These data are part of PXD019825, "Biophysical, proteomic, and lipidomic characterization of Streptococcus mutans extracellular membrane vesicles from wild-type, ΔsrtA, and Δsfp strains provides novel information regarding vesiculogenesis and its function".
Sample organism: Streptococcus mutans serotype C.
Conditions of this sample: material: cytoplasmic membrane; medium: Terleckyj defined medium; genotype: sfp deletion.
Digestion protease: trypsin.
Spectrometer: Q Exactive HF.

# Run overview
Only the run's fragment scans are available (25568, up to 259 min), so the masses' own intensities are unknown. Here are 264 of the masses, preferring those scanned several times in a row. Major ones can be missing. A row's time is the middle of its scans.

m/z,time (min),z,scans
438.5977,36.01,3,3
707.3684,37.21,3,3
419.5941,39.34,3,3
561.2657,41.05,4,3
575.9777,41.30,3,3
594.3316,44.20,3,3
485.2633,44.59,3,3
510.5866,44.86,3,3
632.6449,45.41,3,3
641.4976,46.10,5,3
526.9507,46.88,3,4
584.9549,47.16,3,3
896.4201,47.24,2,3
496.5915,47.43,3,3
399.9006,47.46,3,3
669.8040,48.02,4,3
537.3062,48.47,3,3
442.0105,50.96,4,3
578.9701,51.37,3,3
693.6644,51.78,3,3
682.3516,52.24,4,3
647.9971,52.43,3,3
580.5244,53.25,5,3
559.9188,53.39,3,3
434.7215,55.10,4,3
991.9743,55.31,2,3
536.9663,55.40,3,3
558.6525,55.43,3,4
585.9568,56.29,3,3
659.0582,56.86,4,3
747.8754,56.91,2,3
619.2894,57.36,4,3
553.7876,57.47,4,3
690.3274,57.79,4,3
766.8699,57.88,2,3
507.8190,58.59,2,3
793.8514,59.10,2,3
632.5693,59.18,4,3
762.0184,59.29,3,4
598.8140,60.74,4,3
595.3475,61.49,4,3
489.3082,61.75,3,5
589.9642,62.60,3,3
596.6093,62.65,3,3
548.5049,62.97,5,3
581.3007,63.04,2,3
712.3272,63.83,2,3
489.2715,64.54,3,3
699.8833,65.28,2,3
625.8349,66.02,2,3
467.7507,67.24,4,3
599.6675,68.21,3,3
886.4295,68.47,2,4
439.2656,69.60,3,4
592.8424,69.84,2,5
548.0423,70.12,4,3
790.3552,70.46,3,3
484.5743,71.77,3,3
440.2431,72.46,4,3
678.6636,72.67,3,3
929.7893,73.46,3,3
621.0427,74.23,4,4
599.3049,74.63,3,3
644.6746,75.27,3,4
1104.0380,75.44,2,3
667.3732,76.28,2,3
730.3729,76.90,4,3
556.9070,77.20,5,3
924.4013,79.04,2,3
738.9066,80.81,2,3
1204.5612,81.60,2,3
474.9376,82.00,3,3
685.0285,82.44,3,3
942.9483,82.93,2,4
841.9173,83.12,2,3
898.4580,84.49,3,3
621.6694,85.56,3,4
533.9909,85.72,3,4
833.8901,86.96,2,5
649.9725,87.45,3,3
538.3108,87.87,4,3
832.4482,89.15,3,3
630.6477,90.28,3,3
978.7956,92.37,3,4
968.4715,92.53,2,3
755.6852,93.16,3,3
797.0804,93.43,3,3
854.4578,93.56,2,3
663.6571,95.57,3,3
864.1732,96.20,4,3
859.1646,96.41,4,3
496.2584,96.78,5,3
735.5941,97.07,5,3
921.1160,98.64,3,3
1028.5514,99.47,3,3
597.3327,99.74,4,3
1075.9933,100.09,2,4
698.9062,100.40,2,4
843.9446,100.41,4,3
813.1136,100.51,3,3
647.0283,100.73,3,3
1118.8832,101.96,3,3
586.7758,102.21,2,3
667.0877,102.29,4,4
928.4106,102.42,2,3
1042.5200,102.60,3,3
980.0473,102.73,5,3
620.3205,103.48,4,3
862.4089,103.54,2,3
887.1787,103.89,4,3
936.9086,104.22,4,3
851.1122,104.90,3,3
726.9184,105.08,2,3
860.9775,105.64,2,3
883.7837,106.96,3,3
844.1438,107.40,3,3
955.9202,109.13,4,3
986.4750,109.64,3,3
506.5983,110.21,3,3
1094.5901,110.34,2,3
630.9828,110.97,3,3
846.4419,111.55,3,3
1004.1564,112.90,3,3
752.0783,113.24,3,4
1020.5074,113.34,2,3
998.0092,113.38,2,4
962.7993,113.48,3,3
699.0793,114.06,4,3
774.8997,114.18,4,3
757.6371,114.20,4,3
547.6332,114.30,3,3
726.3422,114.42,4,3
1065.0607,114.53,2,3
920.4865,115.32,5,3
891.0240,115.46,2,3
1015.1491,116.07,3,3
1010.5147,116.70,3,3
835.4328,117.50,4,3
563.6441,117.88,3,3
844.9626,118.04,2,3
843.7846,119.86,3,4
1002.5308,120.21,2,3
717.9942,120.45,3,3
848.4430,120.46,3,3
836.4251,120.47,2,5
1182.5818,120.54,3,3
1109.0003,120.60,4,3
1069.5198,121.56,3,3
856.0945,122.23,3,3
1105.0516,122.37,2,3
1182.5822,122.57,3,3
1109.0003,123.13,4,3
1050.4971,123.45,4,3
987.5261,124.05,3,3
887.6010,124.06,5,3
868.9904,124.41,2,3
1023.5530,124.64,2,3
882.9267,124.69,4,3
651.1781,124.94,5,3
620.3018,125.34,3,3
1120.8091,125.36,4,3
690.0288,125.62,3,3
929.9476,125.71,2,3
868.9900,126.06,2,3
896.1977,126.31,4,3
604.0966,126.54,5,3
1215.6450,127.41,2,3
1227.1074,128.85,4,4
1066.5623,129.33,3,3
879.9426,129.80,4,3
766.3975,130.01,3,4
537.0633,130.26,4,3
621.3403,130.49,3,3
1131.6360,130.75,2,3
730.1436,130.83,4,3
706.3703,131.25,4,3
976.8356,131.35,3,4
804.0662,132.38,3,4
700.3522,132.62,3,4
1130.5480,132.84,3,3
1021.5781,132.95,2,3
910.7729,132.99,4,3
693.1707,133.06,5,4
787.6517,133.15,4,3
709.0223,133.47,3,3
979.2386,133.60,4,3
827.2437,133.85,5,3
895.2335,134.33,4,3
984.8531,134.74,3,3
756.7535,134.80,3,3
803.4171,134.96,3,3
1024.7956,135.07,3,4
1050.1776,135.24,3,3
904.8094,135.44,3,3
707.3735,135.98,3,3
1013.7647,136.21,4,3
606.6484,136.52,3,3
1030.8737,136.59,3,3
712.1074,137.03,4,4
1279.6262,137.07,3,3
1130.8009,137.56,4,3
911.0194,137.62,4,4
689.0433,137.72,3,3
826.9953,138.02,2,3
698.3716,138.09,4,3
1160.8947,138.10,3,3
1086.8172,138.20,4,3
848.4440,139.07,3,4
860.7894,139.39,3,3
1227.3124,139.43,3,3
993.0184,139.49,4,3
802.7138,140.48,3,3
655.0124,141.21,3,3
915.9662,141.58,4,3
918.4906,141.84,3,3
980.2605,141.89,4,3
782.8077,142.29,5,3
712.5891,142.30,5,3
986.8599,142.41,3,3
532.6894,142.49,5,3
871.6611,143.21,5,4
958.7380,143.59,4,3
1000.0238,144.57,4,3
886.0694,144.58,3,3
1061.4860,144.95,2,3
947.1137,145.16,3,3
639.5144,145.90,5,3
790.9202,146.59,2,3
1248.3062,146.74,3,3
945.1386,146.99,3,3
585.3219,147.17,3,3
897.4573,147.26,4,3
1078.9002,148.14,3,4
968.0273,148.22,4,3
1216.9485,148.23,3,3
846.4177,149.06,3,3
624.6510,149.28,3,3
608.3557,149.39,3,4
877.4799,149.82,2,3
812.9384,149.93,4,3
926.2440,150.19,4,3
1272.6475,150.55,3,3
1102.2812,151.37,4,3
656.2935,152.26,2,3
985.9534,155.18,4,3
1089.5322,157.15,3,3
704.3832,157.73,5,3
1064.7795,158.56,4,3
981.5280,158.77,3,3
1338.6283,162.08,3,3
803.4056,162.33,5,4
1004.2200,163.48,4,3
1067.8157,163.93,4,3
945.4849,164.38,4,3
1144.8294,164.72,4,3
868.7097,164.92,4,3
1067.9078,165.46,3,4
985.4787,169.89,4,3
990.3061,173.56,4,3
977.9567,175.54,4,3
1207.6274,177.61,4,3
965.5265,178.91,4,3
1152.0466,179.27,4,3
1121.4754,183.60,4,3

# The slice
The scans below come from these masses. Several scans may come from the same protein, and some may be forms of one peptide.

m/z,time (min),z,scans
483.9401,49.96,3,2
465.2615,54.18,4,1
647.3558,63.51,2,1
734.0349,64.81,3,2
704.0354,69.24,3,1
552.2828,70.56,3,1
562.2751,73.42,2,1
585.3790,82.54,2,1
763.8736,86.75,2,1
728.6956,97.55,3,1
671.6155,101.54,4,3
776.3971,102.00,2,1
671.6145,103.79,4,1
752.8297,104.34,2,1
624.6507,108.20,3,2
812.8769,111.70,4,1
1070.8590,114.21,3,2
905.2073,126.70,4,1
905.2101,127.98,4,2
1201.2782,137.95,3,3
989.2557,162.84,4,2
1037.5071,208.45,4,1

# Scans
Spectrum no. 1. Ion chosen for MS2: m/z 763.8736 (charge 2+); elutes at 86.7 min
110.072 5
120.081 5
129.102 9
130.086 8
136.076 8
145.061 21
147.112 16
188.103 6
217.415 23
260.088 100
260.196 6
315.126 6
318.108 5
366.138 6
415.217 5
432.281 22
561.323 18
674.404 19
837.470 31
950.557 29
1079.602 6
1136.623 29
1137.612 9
Call: SGDMGELYLETALK, confident
Source protein: Type-2 restriction enzyme (SMU_506, Q8DVI2)
What each peak is: 129.102 (y1-H2O); 130.086 (y1-NH3); 136.076 (immonium Y); 145.061 (b2); 147.112 (y1); 260.088 (b3); 260.196 (y2); 415.217 (int LETA); 432.281 (y4); 561.323 (y5); 674.404 (y6); 837.470 (y7); 950.557 (y8); 1079.602 (y9); 1136.623 (y10)

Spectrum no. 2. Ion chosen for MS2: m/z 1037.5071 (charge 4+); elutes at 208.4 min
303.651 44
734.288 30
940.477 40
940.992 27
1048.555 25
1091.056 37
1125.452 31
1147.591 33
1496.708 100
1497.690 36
Call: NVDEEFFEDLEEMLILSDVGVQVASTLTEDLRYEAK, possible
Source protein: Signal recognition particle receptor FtsY (ftsY, Q8CWX8), if the peptide is right
What each peak is: 734.288 (b6); 940.477 (y17++); 1091.056 (y20++); 1125.452 (b9); 1147.591 (y21++)

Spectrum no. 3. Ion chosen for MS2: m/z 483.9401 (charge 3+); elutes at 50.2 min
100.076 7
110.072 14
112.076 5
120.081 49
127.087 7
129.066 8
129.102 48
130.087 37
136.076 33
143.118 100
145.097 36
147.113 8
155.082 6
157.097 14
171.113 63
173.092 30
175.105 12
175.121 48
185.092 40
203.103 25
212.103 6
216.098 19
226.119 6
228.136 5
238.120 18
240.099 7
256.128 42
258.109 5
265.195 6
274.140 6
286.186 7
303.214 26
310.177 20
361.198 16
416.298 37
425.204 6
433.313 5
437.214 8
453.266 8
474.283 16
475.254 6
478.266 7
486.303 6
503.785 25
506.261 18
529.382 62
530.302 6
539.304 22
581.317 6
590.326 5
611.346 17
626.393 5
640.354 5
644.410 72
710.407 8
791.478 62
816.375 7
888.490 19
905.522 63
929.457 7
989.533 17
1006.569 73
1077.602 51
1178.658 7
Call: VATTATNFDILKR, confident
Source protein: Cell cycle protein GpsB (gpsB, Q8DVL1)
What each peak is: 120.081 (immonium F); 143.118 (a2); 145.097 (int AT-CO); 155.082 (int AT-H2O); 171.113 (b2); 173.092 (int AT); 175.121 (y1); 185.092 (int TT-H2O); 203.103 (int TT); 216.098 (int TN); 256.128 (int ATT-H2O); 265.195 (y4++); 274.140 (int ATT); 286.186 (y2-NH3); 303.214 (y2); 416.298 (y3); 453.266 (y7++); 478.266 (prec-NH3+++); 503.785 (y8++); 529.382 (y4); 530.302 (y9-H2O++); 539.304 (y9++); 581.317 (y10-NH3++); 626.393 (y5-H2O); 640.354 (y11++); 644.410 (y5); 791.478 (y6); 888.490 (y7-NH3); 905.522 (y7); 989.533 (y8-NH3); 1006.569 (y8); 1077.602 (y9); 1178.658 (y10)

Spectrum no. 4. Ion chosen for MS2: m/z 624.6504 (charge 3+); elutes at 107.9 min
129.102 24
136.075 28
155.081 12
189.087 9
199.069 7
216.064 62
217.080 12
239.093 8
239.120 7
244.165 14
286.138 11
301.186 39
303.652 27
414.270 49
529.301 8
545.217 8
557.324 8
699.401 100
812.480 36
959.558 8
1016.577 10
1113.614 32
Call: DTEGAAVDPGFLGLDIGPK, confident
Source protein: Phosphoglycerate kinase (pgk, Q8DVV2)
What each peak is: 129.102 (y1-H2O); 155.081 (int PG); 189.087 (a2); 199.069 (b2-H2O); 217.080 (b2); 244.165 (y2); 286.138 (int AVD); 301.186 (y3); 414.270 (y4); 529.301 (y5); 545.217 (b6); 557.324 (y11++); 699.401 (y7); 812.480 (y8); 959.558 (y9); 1016.577 (y10); 1113.614 (y11)

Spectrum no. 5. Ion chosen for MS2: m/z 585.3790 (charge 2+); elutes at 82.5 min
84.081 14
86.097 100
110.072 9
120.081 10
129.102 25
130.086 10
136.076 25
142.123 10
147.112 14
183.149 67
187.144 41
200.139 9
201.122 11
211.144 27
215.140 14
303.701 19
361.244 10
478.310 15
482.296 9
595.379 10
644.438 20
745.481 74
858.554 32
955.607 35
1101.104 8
Call: ITPLTGLILTK, confident
Source protein: Signal recognition particle receptor FtsY (ftsY, Q8CWX8)
What each peak is: 84.081 (immonium K-NH3); 86.097 (immonium L/I); 129.102 (y1-H2O); 130.086 (y1-NH3); 147.112 (y1); 183.149 (int PL-CO); 187.144 (a2); 211.144 (int PL); 215.140 (b2); 361.244 (y3); 478.310 (y9++); 482.296 (int PLTGL); 595.379 (int PLTGLI); 644.438 (y6); 745.481 (y7); 858.554 (y8); 955.607 (y9)

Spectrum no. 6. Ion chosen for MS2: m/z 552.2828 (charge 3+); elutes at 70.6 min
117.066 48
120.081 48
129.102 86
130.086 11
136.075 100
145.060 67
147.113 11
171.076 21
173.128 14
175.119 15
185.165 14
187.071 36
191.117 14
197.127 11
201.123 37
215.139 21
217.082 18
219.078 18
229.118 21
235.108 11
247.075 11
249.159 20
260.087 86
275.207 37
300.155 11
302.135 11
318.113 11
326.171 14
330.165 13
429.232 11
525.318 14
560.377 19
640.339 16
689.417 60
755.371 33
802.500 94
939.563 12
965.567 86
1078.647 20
Compared with scan 1, the neutral mass is about 128.09 Da heavier. Recurring here: that scan's b2, b3 and y1. Moved by the same mass: scan 1's y4 to 560.377 (y5 here), y5 to 689.417 (y6 here), y6 to 802.500 (y7 here), y7 to 965.567 (y8 here), y8 to 1078.647 (y9 here).
Call: SGDMGELYLETALKK, confident
Source protein: Type-2 restriction enzyme (SMU_506, Q8DVI2)
What each peak is: 117.066 (a2); 129.102 (y1-H2O); 130.086 (y1-NH3); 136.075 (immonium Y); 145.060 (b2); 147.113 (y1); 187.071 (int GE); 219.078 (int DM-CO); 247.075 (int DM); 260.087 (b3); 275.207 (y2); 300.155 (int GEL); 302.135 (int ETA); 318.113 (int MGE); 560.377 (y5); 689.417 (y6); 802.500 (y7); 965.567 (y8); 1078.647 (y9)

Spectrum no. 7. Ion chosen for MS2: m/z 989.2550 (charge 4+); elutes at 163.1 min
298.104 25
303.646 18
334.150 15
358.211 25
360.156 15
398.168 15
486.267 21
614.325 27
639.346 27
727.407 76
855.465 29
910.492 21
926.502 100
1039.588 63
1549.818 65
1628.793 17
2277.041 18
Call: EADFWAGQSWREELIDMLVKPADNILAQLQQNPK, probable
Source protein: RgpFc protein (rgpF, Q8DUS1)
What each peak is: 298.104 (b3-H2O); 358.211 (y3); 360.156 (int IDM); 398.168 (int PADN); 486.267 (y4); 614.325 (y5); 727.407 (y6); 855.465 (y7); 926.502 (y8); 1039.588 (y9); 1549.818 (y14); 2277.041 (b19)

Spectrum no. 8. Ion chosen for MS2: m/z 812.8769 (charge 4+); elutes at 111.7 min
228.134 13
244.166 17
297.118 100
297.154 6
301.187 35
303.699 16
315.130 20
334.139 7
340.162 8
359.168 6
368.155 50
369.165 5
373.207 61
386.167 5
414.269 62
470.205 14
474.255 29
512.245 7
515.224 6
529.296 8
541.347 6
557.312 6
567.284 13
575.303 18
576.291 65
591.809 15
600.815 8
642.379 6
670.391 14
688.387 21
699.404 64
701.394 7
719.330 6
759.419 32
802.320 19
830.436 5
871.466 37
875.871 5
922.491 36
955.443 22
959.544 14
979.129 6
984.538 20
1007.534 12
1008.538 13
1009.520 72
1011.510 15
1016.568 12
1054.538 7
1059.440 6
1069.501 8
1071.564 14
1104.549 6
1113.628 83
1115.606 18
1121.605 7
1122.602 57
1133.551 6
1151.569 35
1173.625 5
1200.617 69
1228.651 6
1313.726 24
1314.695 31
Call: EANAFADYTEVKDTEGAAVDPGFLGLDIGPK with a calcium ion in place of two protons (+37.947 Da) (unlocalised), possible
Source protein: Phosphoglycerate kinase (pgk, Q8DVV2), if the peptide is right
What each peak is: 244.166 (y2); 297.118 (b3-H2O); 301.187 (y3); 315.130 (b3); 334.139 (int FAD); 368.155 (b4-H2O); 386.167 (b4); 414.269 (y4); 515.224 (b5-H2O); 529.296 (y5); 557.312 (y11++); 642.379 (y6); 699.404 (y7); 955.443 (y19++); 959.544 (y9); 1016.568 (y10); 1059.440 (b20-H2O++); 1113.628 (y11); 1133.551 (y22++); 1228.651 (y12)

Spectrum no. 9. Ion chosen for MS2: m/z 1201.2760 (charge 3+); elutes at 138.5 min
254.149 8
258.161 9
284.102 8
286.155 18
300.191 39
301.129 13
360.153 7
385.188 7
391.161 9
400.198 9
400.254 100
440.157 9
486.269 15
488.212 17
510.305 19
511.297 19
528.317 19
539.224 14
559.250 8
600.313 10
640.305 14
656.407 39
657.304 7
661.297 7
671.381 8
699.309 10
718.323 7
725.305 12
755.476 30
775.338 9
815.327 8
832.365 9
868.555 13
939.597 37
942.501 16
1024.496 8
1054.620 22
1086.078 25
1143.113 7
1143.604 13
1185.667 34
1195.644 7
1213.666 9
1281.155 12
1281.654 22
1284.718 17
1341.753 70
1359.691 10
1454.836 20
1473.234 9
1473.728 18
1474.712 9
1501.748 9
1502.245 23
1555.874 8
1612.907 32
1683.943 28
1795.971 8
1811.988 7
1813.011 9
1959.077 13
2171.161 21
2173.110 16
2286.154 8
Call: TVVWNGPMGVFENPDFQAGTIGVMDAIVKQPGVK, confident
Source protein: Phosphoglycerate kinase (pgk, Q8DVV2)
What each peak is: 254.149 (int PGV); 258.161 (int VW-CO); 286.155 (int VW); 300.191 (b3); 301.129 (int WN); 360.153 (int PDF); 385.188 (int PMGV); 391.161 (int FEN); 400.198 (int VWN); 400.254 (y4); 486.269 (b4); 488.212 (int FENP); 528.317 (y5); 559.250 (int PDFQA); 600.313 (b5); 640.305 (b6-NH3); 656.407 (y6); 661.297 (int PMGVFE); 671.381 (y13++); 755.476 (y7); 868.555 (y8); 939.597 (y9); 1024.496 (b10-NH3); 1054.620 (y10); 1086.078 (y21++); 1143.113 (y22++); 1185.667 (y11); 1281.155 (y24++); 1281.654 (y24++ isotope); 1284.718 (y12); 1341.753 (y13); 1454.836 (y14); 1473.234 (y28++); 1473.728 (y28++ isotope); 1501.748 (y29++); 1502.245 (y29++ isotope); 1555.874 (y15); 1612.907 (y16); 1683.943 (y17); 1811.988 (y18); 1959.077 (y19); 2171.161 (y21)

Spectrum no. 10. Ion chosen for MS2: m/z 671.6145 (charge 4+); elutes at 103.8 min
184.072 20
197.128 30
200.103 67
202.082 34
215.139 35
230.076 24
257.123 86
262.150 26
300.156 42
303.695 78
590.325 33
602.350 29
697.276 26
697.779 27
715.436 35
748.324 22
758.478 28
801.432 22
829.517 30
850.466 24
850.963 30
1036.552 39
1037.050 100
Call: AQGIEIGDSLVEEDKLDIAKDLLAK, possible
Source protein: Phosphoglycerate kinase (pgk, Q8DVV2), if the peptide is right
What each peak is: 200.103 (b2); 257.123 (b3); 300.156 (int GIE); 758.478 (y7); 850.466 (y15++); 850.963 (y15++ isotope); 1036.552 (y19++)

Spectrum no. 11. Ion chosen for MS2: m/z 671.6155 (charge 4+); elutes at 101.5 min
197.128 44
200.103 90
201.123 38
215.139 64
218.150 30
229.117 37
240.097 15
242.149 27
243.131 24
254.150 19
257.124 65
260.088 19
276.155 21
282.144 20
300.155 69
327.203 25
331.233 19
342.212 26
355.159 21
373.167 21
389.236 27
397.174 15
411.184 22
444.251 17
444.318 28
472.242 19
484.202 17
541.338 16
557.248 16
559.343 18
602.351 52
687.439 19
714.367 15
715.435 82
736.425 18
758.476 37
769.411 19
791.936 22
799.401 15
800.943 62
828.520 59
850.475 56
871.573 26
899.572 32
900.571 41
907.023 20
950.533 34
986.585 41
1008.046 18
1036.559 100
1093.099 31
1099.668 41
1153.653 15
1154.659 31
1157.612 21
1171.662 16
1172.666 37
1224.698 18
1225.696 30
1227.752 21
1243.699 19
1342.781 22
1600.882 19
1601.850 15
Call: AQGIEIGDSLVEEDKLDIAKDLLAK, confident
Source protein: Phosphoglycerate kinase (pgk, Q8DVV2)
What each peak is: 200.103 (b2); 201.123 (y2-NH3); 218.150 (y2); 229.117 (int VE); 240.097 (b3-NH3); 257.124 (b3); 260.088 (int GDS); 282.144 (int GIE-H2O); 300.155 (int GIE); 331.233 (y3); 444.318 (y4); 472.242 (int DKLD); 541.338 (y5-H2O); 559.343 (y5); 687.439 (y6); 736.425 (y13++); 758.476 (y7); 791.936 (y14-H2O++); 800.943 (y14++); 850.475 (y15++); 907.023 (y16++); 950.533 (y17++); 986.585 (y9); 1008.046 (y18++); 1036.559 (y19++); 1093.099 (y20++); 1099.668 (y10); 1157.612 (y21++); 1342.781 (y12); 1600.882 (y14)

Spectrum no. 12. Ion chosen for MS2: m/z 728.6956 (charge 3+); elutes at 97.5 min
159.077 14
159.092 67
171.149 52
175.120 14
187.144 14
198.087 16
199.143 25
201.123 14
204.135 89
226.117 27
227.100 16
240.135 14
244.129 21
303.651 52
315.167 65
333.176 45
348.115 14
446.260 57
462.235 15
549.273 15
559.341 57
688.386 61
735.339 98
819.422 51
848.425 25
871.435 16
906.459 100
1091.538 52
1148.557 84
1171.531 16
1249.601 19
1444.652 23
Call: ADKFSWISTGGGASMELLEGK, confident
Source protein: Phosphoglycerate kinase (pgk, Q8DVV2)
What each peak is: 159.077 (a2); 159.092 (immonium W); 201.123 (int IS); 204.135 (y2); 244.129 (int DK); 315.167 (b3); 333.176 (y3); 446.260 (y4); 462.235 (b4); 549.273 (b5); 559.341 (y5); 688.386 (y6); 735.339 (b6); 819.422 (y7); 848.425 (b7); 906.459 (y8); 1091.538 (y11); 1148.557 (y12); 1249.601 (y13)

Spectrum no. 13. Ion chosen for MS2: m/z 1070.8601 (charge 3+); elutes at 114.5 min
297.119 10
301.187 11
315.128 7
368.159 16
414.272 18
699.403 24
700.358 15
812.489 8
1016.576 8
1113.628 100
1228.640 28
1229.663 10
Compared with scan 4, this peptide measures about 1338.63 Da heavier. Recurring here: that scan's y3, y4, y7, y8, y10 and y11.
Call: EANAFADYTEVKDTEGAAVDPGFLGLDIGPK, probable
Source protein: Phosphoglycerate kinase (pgk, Q8DVV2)
What each peak is: 297.119 (b3-H2O); 301.187 (y3); 315.128 (b3); 368.159 (b4-H2O); 414.272 (y4); 699.403 (y7); 812.489 (y8); 1016.576 (y10); 1113.628 (y11)

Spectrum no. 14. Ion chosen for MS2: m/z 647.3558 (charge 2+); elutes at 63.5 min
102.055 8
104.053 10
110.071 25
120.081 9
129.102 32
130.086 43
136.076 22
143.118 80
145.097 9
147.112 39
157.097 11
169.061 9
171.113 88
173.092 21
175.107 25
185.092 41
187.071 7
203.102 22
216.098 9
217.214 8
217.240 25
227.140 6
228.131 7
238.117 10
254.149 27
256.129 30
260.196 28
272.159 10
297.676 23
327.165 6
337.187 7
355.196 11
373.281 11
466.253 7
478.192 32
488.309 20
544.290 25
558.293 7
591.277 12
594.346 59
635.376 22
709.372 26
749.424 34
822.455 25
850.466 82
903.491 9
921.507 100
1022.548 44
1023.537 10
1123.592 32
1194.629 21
Relative to scan 3, the neutral mass is about 156.10 Da lighter. The peaks in common include scan 3's b2. Shifted by that mass: scan 3's y2 to 147.112 (y1 here), y3 to 260.196 (y2 here), y4 to 373.281 (y3 here), y5 to 488.309 (y4 here), y6 to 635.376 (y5 here).
Call: VATTATNFDILK, confident
Source protein: Cell cycle protein GpsB (gpsB, Q8DVL1)
What each peak is: 120.081 (immonium F); 129.102 (y1-H2O); 130.086 (y1-NH3); 143.118 (a2); 145.097 (int AT-CO); 147.112 (y1); 171.113 (b2); 173.092 (int AT); 175.107 (int TT-CO); 185.092 (int TT-H2O); 203.102 (int TT); 216.098 (int TN); 254.149 (b3-H2O); 260.196 (y2); 272.159 (b3); 355.196 (b4-H2O); 373.281 (y3); 478.192 (int TNFD); 488.309 (y4); 635.376 (y5); 749.424 (y6); 850.466 (y7); 903.491 (y8-H2O); 921.507 (y8); 1022.548 (y9); 1123.592 (y10); 1194.629 (y11)

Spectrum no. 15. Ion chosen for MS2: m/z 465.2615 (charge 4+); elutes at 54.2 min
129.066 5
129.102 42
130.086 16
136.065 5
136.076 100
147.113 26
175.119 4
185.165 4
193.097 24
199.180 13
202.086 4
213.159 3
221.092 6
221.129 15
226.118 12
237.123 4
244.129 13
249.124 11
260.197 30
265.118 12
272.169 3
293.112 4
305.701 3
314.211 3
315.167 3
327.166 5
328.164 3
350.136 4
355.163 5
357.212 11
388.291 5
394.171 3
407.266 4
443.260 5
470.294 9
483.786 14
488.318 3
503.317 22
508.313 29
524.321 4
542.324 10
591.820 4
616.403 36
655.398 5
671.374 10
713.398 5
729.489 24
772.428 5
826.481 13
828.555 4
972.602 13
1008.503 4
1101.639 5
Call: KADKVLIGGGM(ox)TYTFLK, probable
Source protein: Phosphoglycerate kinase (pgk, Q8DVV2)
What each peak is: 129.102 (y1-H2O); 130.086 (y1-NH3); 136.076 (immonium Y); 147.113 (y1); 260.197 (y2); 315.167 (b3); 407.266 (y3); 443.260 (b4); 508.313 (y4); 524.321 (b5-H2O); 542.324 (b5); 671.374 (y5); 772.428 (y6)

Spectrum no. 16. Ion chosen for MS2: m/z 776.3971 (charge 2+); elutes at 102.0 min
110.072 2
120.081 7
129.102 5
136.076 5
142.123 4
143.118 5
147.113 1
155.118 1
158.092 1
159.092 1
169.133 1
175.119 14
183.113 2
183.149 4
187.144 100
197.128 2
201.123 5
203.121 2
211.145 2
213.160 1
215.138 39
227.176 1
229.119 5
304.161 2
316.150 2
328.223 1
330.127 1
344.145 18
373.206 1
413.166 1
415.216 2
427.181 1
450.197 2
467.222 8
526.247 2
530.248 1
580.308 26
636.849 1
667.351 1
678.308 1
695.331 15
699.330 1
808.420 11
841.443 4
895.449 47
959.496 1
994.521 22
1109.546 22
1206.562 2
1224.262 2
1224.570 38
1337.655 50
Call: TILDDVSLDIYER, confident
Source protein: ABC transporter ATP-binding protein (IGS65_001430, A0AAX1K469)
What each peak is: 136.076 (immonium Y); 158.092 (y1-NH3); 175.119 (y1); 183.113 (int SL-H2O); 187.144 (a2); 197.128 (b2-H2O); 201.123 (int SL); 215.138 (b2); 227.176 (int IL); 229.119 (int LD); 304.161 (y2); 316.150 (int SLD); 328.223 (b3); 330.127 (int DDV); 344.145 (int LDD); 415.216 (int DVSL); 450.197 (y3-NH3); 467.222 (y3); 580.308 (y4); 678.308 (y5-NH3); 695.331 (y5); 808.420 (y6); 895.449 (y7); 994.521 (y8); 1109.546 (y9); 1206.562 (y10-H2O); 1224.570 (y10); 1337.655 (y11)

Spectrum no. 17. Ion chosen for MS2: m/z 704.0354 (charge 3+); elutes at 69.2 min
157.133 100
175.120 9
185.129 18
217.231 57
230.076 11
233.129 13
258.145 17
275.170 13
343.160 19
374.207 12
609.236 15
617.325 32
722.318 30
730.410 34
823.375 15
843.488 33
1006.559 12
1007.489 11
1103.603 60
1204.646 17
Call: AIDNNQHITPYLLNDIQK, probable
Source protein: RgpFc protein (rgpF, Q8DUS1)
What each peak is: 157.133 (a2); 185.129 (b2); 230.076 (int DN); 258.145 (y2-NH3); 275.170 (y2); 343.160 (int IDN); 374.207 (int PYL); 617.325 (y5); 730.410 (y6); 843.488 (y7); 1006.559 (y8); 1007.489 (b9); 1103.603 (y9); 1204.646 (y10)

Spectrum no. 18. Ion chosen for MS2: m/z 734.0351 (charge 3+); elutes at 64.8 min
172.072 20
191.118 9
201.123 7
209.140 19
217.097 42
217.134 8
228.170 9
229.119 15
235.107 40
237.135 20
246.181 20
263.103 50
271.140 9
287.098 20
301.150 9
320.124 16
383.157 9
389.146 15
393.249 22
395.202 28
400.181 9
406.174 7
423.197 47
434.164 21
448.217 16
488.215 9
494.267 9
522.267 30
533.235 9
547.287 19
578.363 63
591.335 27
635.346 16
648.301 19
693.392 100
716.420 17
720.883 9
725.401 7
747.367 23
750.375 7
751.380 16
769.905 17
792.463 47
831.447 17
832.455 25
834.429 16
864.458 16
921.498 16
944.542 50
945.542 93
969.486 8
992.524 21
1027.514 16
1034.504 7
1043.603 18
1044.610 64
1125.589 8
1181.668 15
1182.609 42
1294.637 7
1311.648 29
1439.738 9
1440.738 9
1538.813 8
Call: not identified

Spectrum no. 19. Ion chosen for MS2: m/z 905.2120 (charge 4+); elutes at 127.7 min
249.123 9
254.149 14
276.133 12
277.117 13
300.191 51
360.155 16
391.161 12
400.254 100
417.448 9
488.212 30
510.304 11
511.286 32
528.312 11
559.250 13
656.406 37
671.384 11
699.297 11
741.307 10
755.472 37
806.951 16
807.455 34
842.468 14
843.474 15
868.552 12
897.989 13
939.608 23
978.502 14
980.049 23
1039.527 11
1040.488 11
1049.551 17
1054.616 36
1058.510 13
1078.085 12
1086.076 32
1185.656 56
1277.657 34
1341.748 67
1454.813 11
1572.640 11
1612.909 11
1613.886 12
Against scan 9, this peptide measures about 16.01 Da heavier. Shared peaks include scan 9's y9, y10, y11, y13, y13++, y14, y16 and y21++.
Call: TVVWNGPM(ox)GVFENPDFQAGTIGVMDAIVKQPGVK, probable
Source protein: Phosphoglycerate kinase (pgk, Q8DVV2)
What each peak is: 249.123 (int FE-CO); 254.149 (int PGV); 276.133 (int FQ); 277.117 (int FE); 300.191 (b3); 360.155 (int PDF); 391.161 (int FEN); 400.254 (y4); 488.212 (int FENP); 511.286 (y5-NH3); 528.312 (y5); 559.250 (int PDFQA); 656.406 (y6); 671.384 (y13++); 755.472 (y7); 806.951 (y16++); 842.468 (y17++); 868.552 (y8); 897.989 (y18-NH3++); 939.608 (y9); 980.049 (y19++); 1040.488 (b10-NH3); 1054.616 (y10); 1086.076 (y21++); 1185.656 (y11); 1341.748 (y13); 1454.813 (y14); 1612.909 (y16)

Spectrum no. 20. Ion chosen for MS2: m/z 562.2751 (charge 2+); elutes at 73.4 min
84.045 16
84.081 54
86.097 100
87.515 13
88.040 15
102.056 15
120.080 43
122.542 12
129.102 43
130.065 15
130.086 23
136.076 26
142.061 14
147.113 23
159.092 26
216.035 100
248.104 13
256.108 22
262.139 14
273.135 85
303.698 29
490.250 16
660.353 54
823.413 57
Call: NWYGIDLDK, confident
Source protein: Type-2 restriction enzyme (SMU_506, Q8DVI2)
What each peak is: 84.081 (immonium K-NH3); 86.097 (immonium L/I); 88.040 (immonium D); 129.102 (y1-H2O); 130.086 (y1-NH3); 136.076 (immonium Y); 147.113 (y1); 159.092 (immonium W); 262.139 (y2); 273.135 (a2); 490.250 (y4); 660.353 (y6); 823.413 (y7)

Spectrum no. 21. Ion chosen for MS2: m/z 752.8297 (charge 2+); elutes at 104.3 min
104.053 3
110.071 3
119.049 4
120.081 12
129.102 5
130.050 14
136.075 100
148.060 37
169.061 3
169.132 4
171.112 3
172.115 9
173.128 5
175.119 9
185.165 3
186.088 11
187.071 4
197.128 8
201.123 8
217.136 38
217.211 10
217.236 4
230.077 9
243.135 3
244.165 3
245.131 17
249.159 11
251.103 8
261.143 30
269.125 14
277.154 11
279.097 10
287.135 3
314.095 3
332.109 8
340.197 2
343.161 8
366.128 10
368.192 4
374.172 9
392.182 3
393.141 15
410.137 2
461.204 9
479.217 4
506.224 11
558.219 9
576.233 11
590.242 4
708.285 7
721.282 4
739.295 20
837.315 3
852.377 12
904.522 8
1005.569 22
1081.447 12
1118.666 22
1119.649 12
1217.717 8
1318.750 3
Call: MIESDYLNDYLE, confident
Source protein: Type-2 restriction enzyme (SMU_506, Q8DVI2)
What each peak is: 104.053 (immonium M); 130.050 (y1-H2O); 136.075 (immonium Y); 148.060 (y1); 217.136 (a2); 230.077 (int ND); 243.135 (y2-H2O); 245.131 (b2); 249.159 (int YL-CO); 251.103 (int DY-CO); 261.143 (y2); 277.154 (int YL); 279.097 (int DY); 314.095 (int ESD-H2O); 332.109 (int ESD); 343.161 (int LND); 366.128 (int SDY); 374.172 (b3); 392.182 (int DYL); 393.141 (int NDY); 461.204 (b4); 506.224 (int DYLN); 558.219 (b5-H2O); 576.233 (b5); 721.282 (b6-H2O); 739.295 (b6); 852.377 (b7); 1081.447 (b9)

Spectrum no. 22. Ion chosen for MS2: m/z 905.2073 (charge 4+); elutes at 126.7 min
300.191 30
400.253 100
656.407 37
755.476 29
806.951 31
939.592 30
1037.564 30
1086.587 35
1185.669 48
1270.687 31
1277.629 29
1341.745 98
Same precursor as scan 19. Shared peaks include scan 19's b3, y4, y6, y7, y9, y11, y13 and y16++.
Call: TVVWNGPM(ox)GVFENPDFQAGTIGVMDAIVKQPGVK, probable
Source protein: Phosphoglycerate kinase (pgk, Q8DVV2)
What each peak is: 300.191 (b3); 400.253 (y4); 656.407 (y6); 755.476 (y7); 806.951 (y16++); 939.592 (y9); 1037.564 (y20++); 1185.669 (y11); 1341.745 (y13)

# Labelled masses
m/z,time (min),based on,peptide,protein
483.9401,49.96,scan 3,VATTATNFDILKR,gpsB
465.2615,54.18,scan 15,KADKVLIGGGM(ox)TYTFLK,pgk
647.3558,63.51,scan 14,VATTATNFDILK,gpsB
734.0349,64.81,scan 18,unassigned,-
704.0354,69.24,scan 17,AIDNNQHITPYLLNDIQK,rgpF
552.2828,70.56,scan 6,SGDMGELYLETALKK,Type-2 restriction enzyme (Q8DVI2)
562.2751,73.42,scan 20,NWYGIDLDK,Type-2 restriction enzyme (Q8DVI2)
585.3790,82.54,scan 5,ITPLTGLILTK,ftsY
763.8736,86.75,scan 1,SGDMGELYLETALK,Type-2 restriction enzyme (Q8DVI2)
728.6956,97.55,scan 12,ADKFSWISTGGGASMELLEGK,pgk
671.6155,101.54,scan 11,AQGIEIGDSLVEEDKLDIAKDLLAK,pgk
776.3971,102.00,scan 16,TILDDVSLDIYER,ABC transporter ATP-binding protein (A0AAX1K469)
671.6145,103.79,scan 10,AQGIEIGDSLVEEDKLDIAKDLLAK (uncertain),"pgk, if the peptide is right"
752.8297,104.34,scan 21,MIESDYLNDYLE,Type-2 restriction enzyme (Q8DVI2)
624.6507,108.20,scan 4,DTEGAAVDPGFLGLDIGPK,pgk
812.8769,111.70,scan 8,EANAFADYTEVKDTEGAAVDPGFLGLDIGPK with a calcium ion in place of two protons (+37.947 Da); the site is not settled (only a guess),"pgk, if the peptide is right"
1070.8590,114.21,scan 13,EANAFADYTEVKDTEGAAVDPGFLGLDIGPK,pgk
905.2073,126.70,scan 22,TVVWNGPM(ox)GVFENPDFQAGTIGVMDAIVKQPGVK,pgk
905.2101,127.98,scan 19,TVVWNGPM(ox)GVFENPDFQAGTIGVMDAIVKQPGVK,pgk
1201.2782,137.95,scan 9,TVVWNGPMGVFENPDFQAGTIGVMDAIVKQPGVK,pgk
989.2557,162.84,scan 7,EADFWAGQSWREELIDMLVKPADNILAQLQQNPK,rgpF
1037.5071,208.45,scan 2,NVDEEFFEDLEEMLILSDVGVQVASTLTEDLRYEAK (uncertain),"ftsY, if the peptide is right"

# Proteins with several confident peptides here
- Scans 1, 6, 20 and 21: 4 peptides of Type-2 restriction enzyme (SMU_506, Q8DVI2). These scans cover residues 173-187, 207-215 and 301-312 of its 312 residues.
- Scans 3 and 14: 2 peptides of Cell cycle protein GpsB (gpsB, Q8DVL1). These scans cover residues 85-97 of its 112 residues.
- Scans 4, 9, 11, 12, 13, 15, 19 and 22: 6 peptides of Phosphoglycerate kinase (pgk, Q8DVV2). These scans cover residues 218-259, 272-302, 316-349 and 367-387 of its 398 residues. Scans 8 and 10 may belong here too.
- Scans 7 and 17: 2 peptides of RgpFc protein (rgpF, Q8DUS1). These scans cover residues 226-243 and 376-409 of its 583 residues.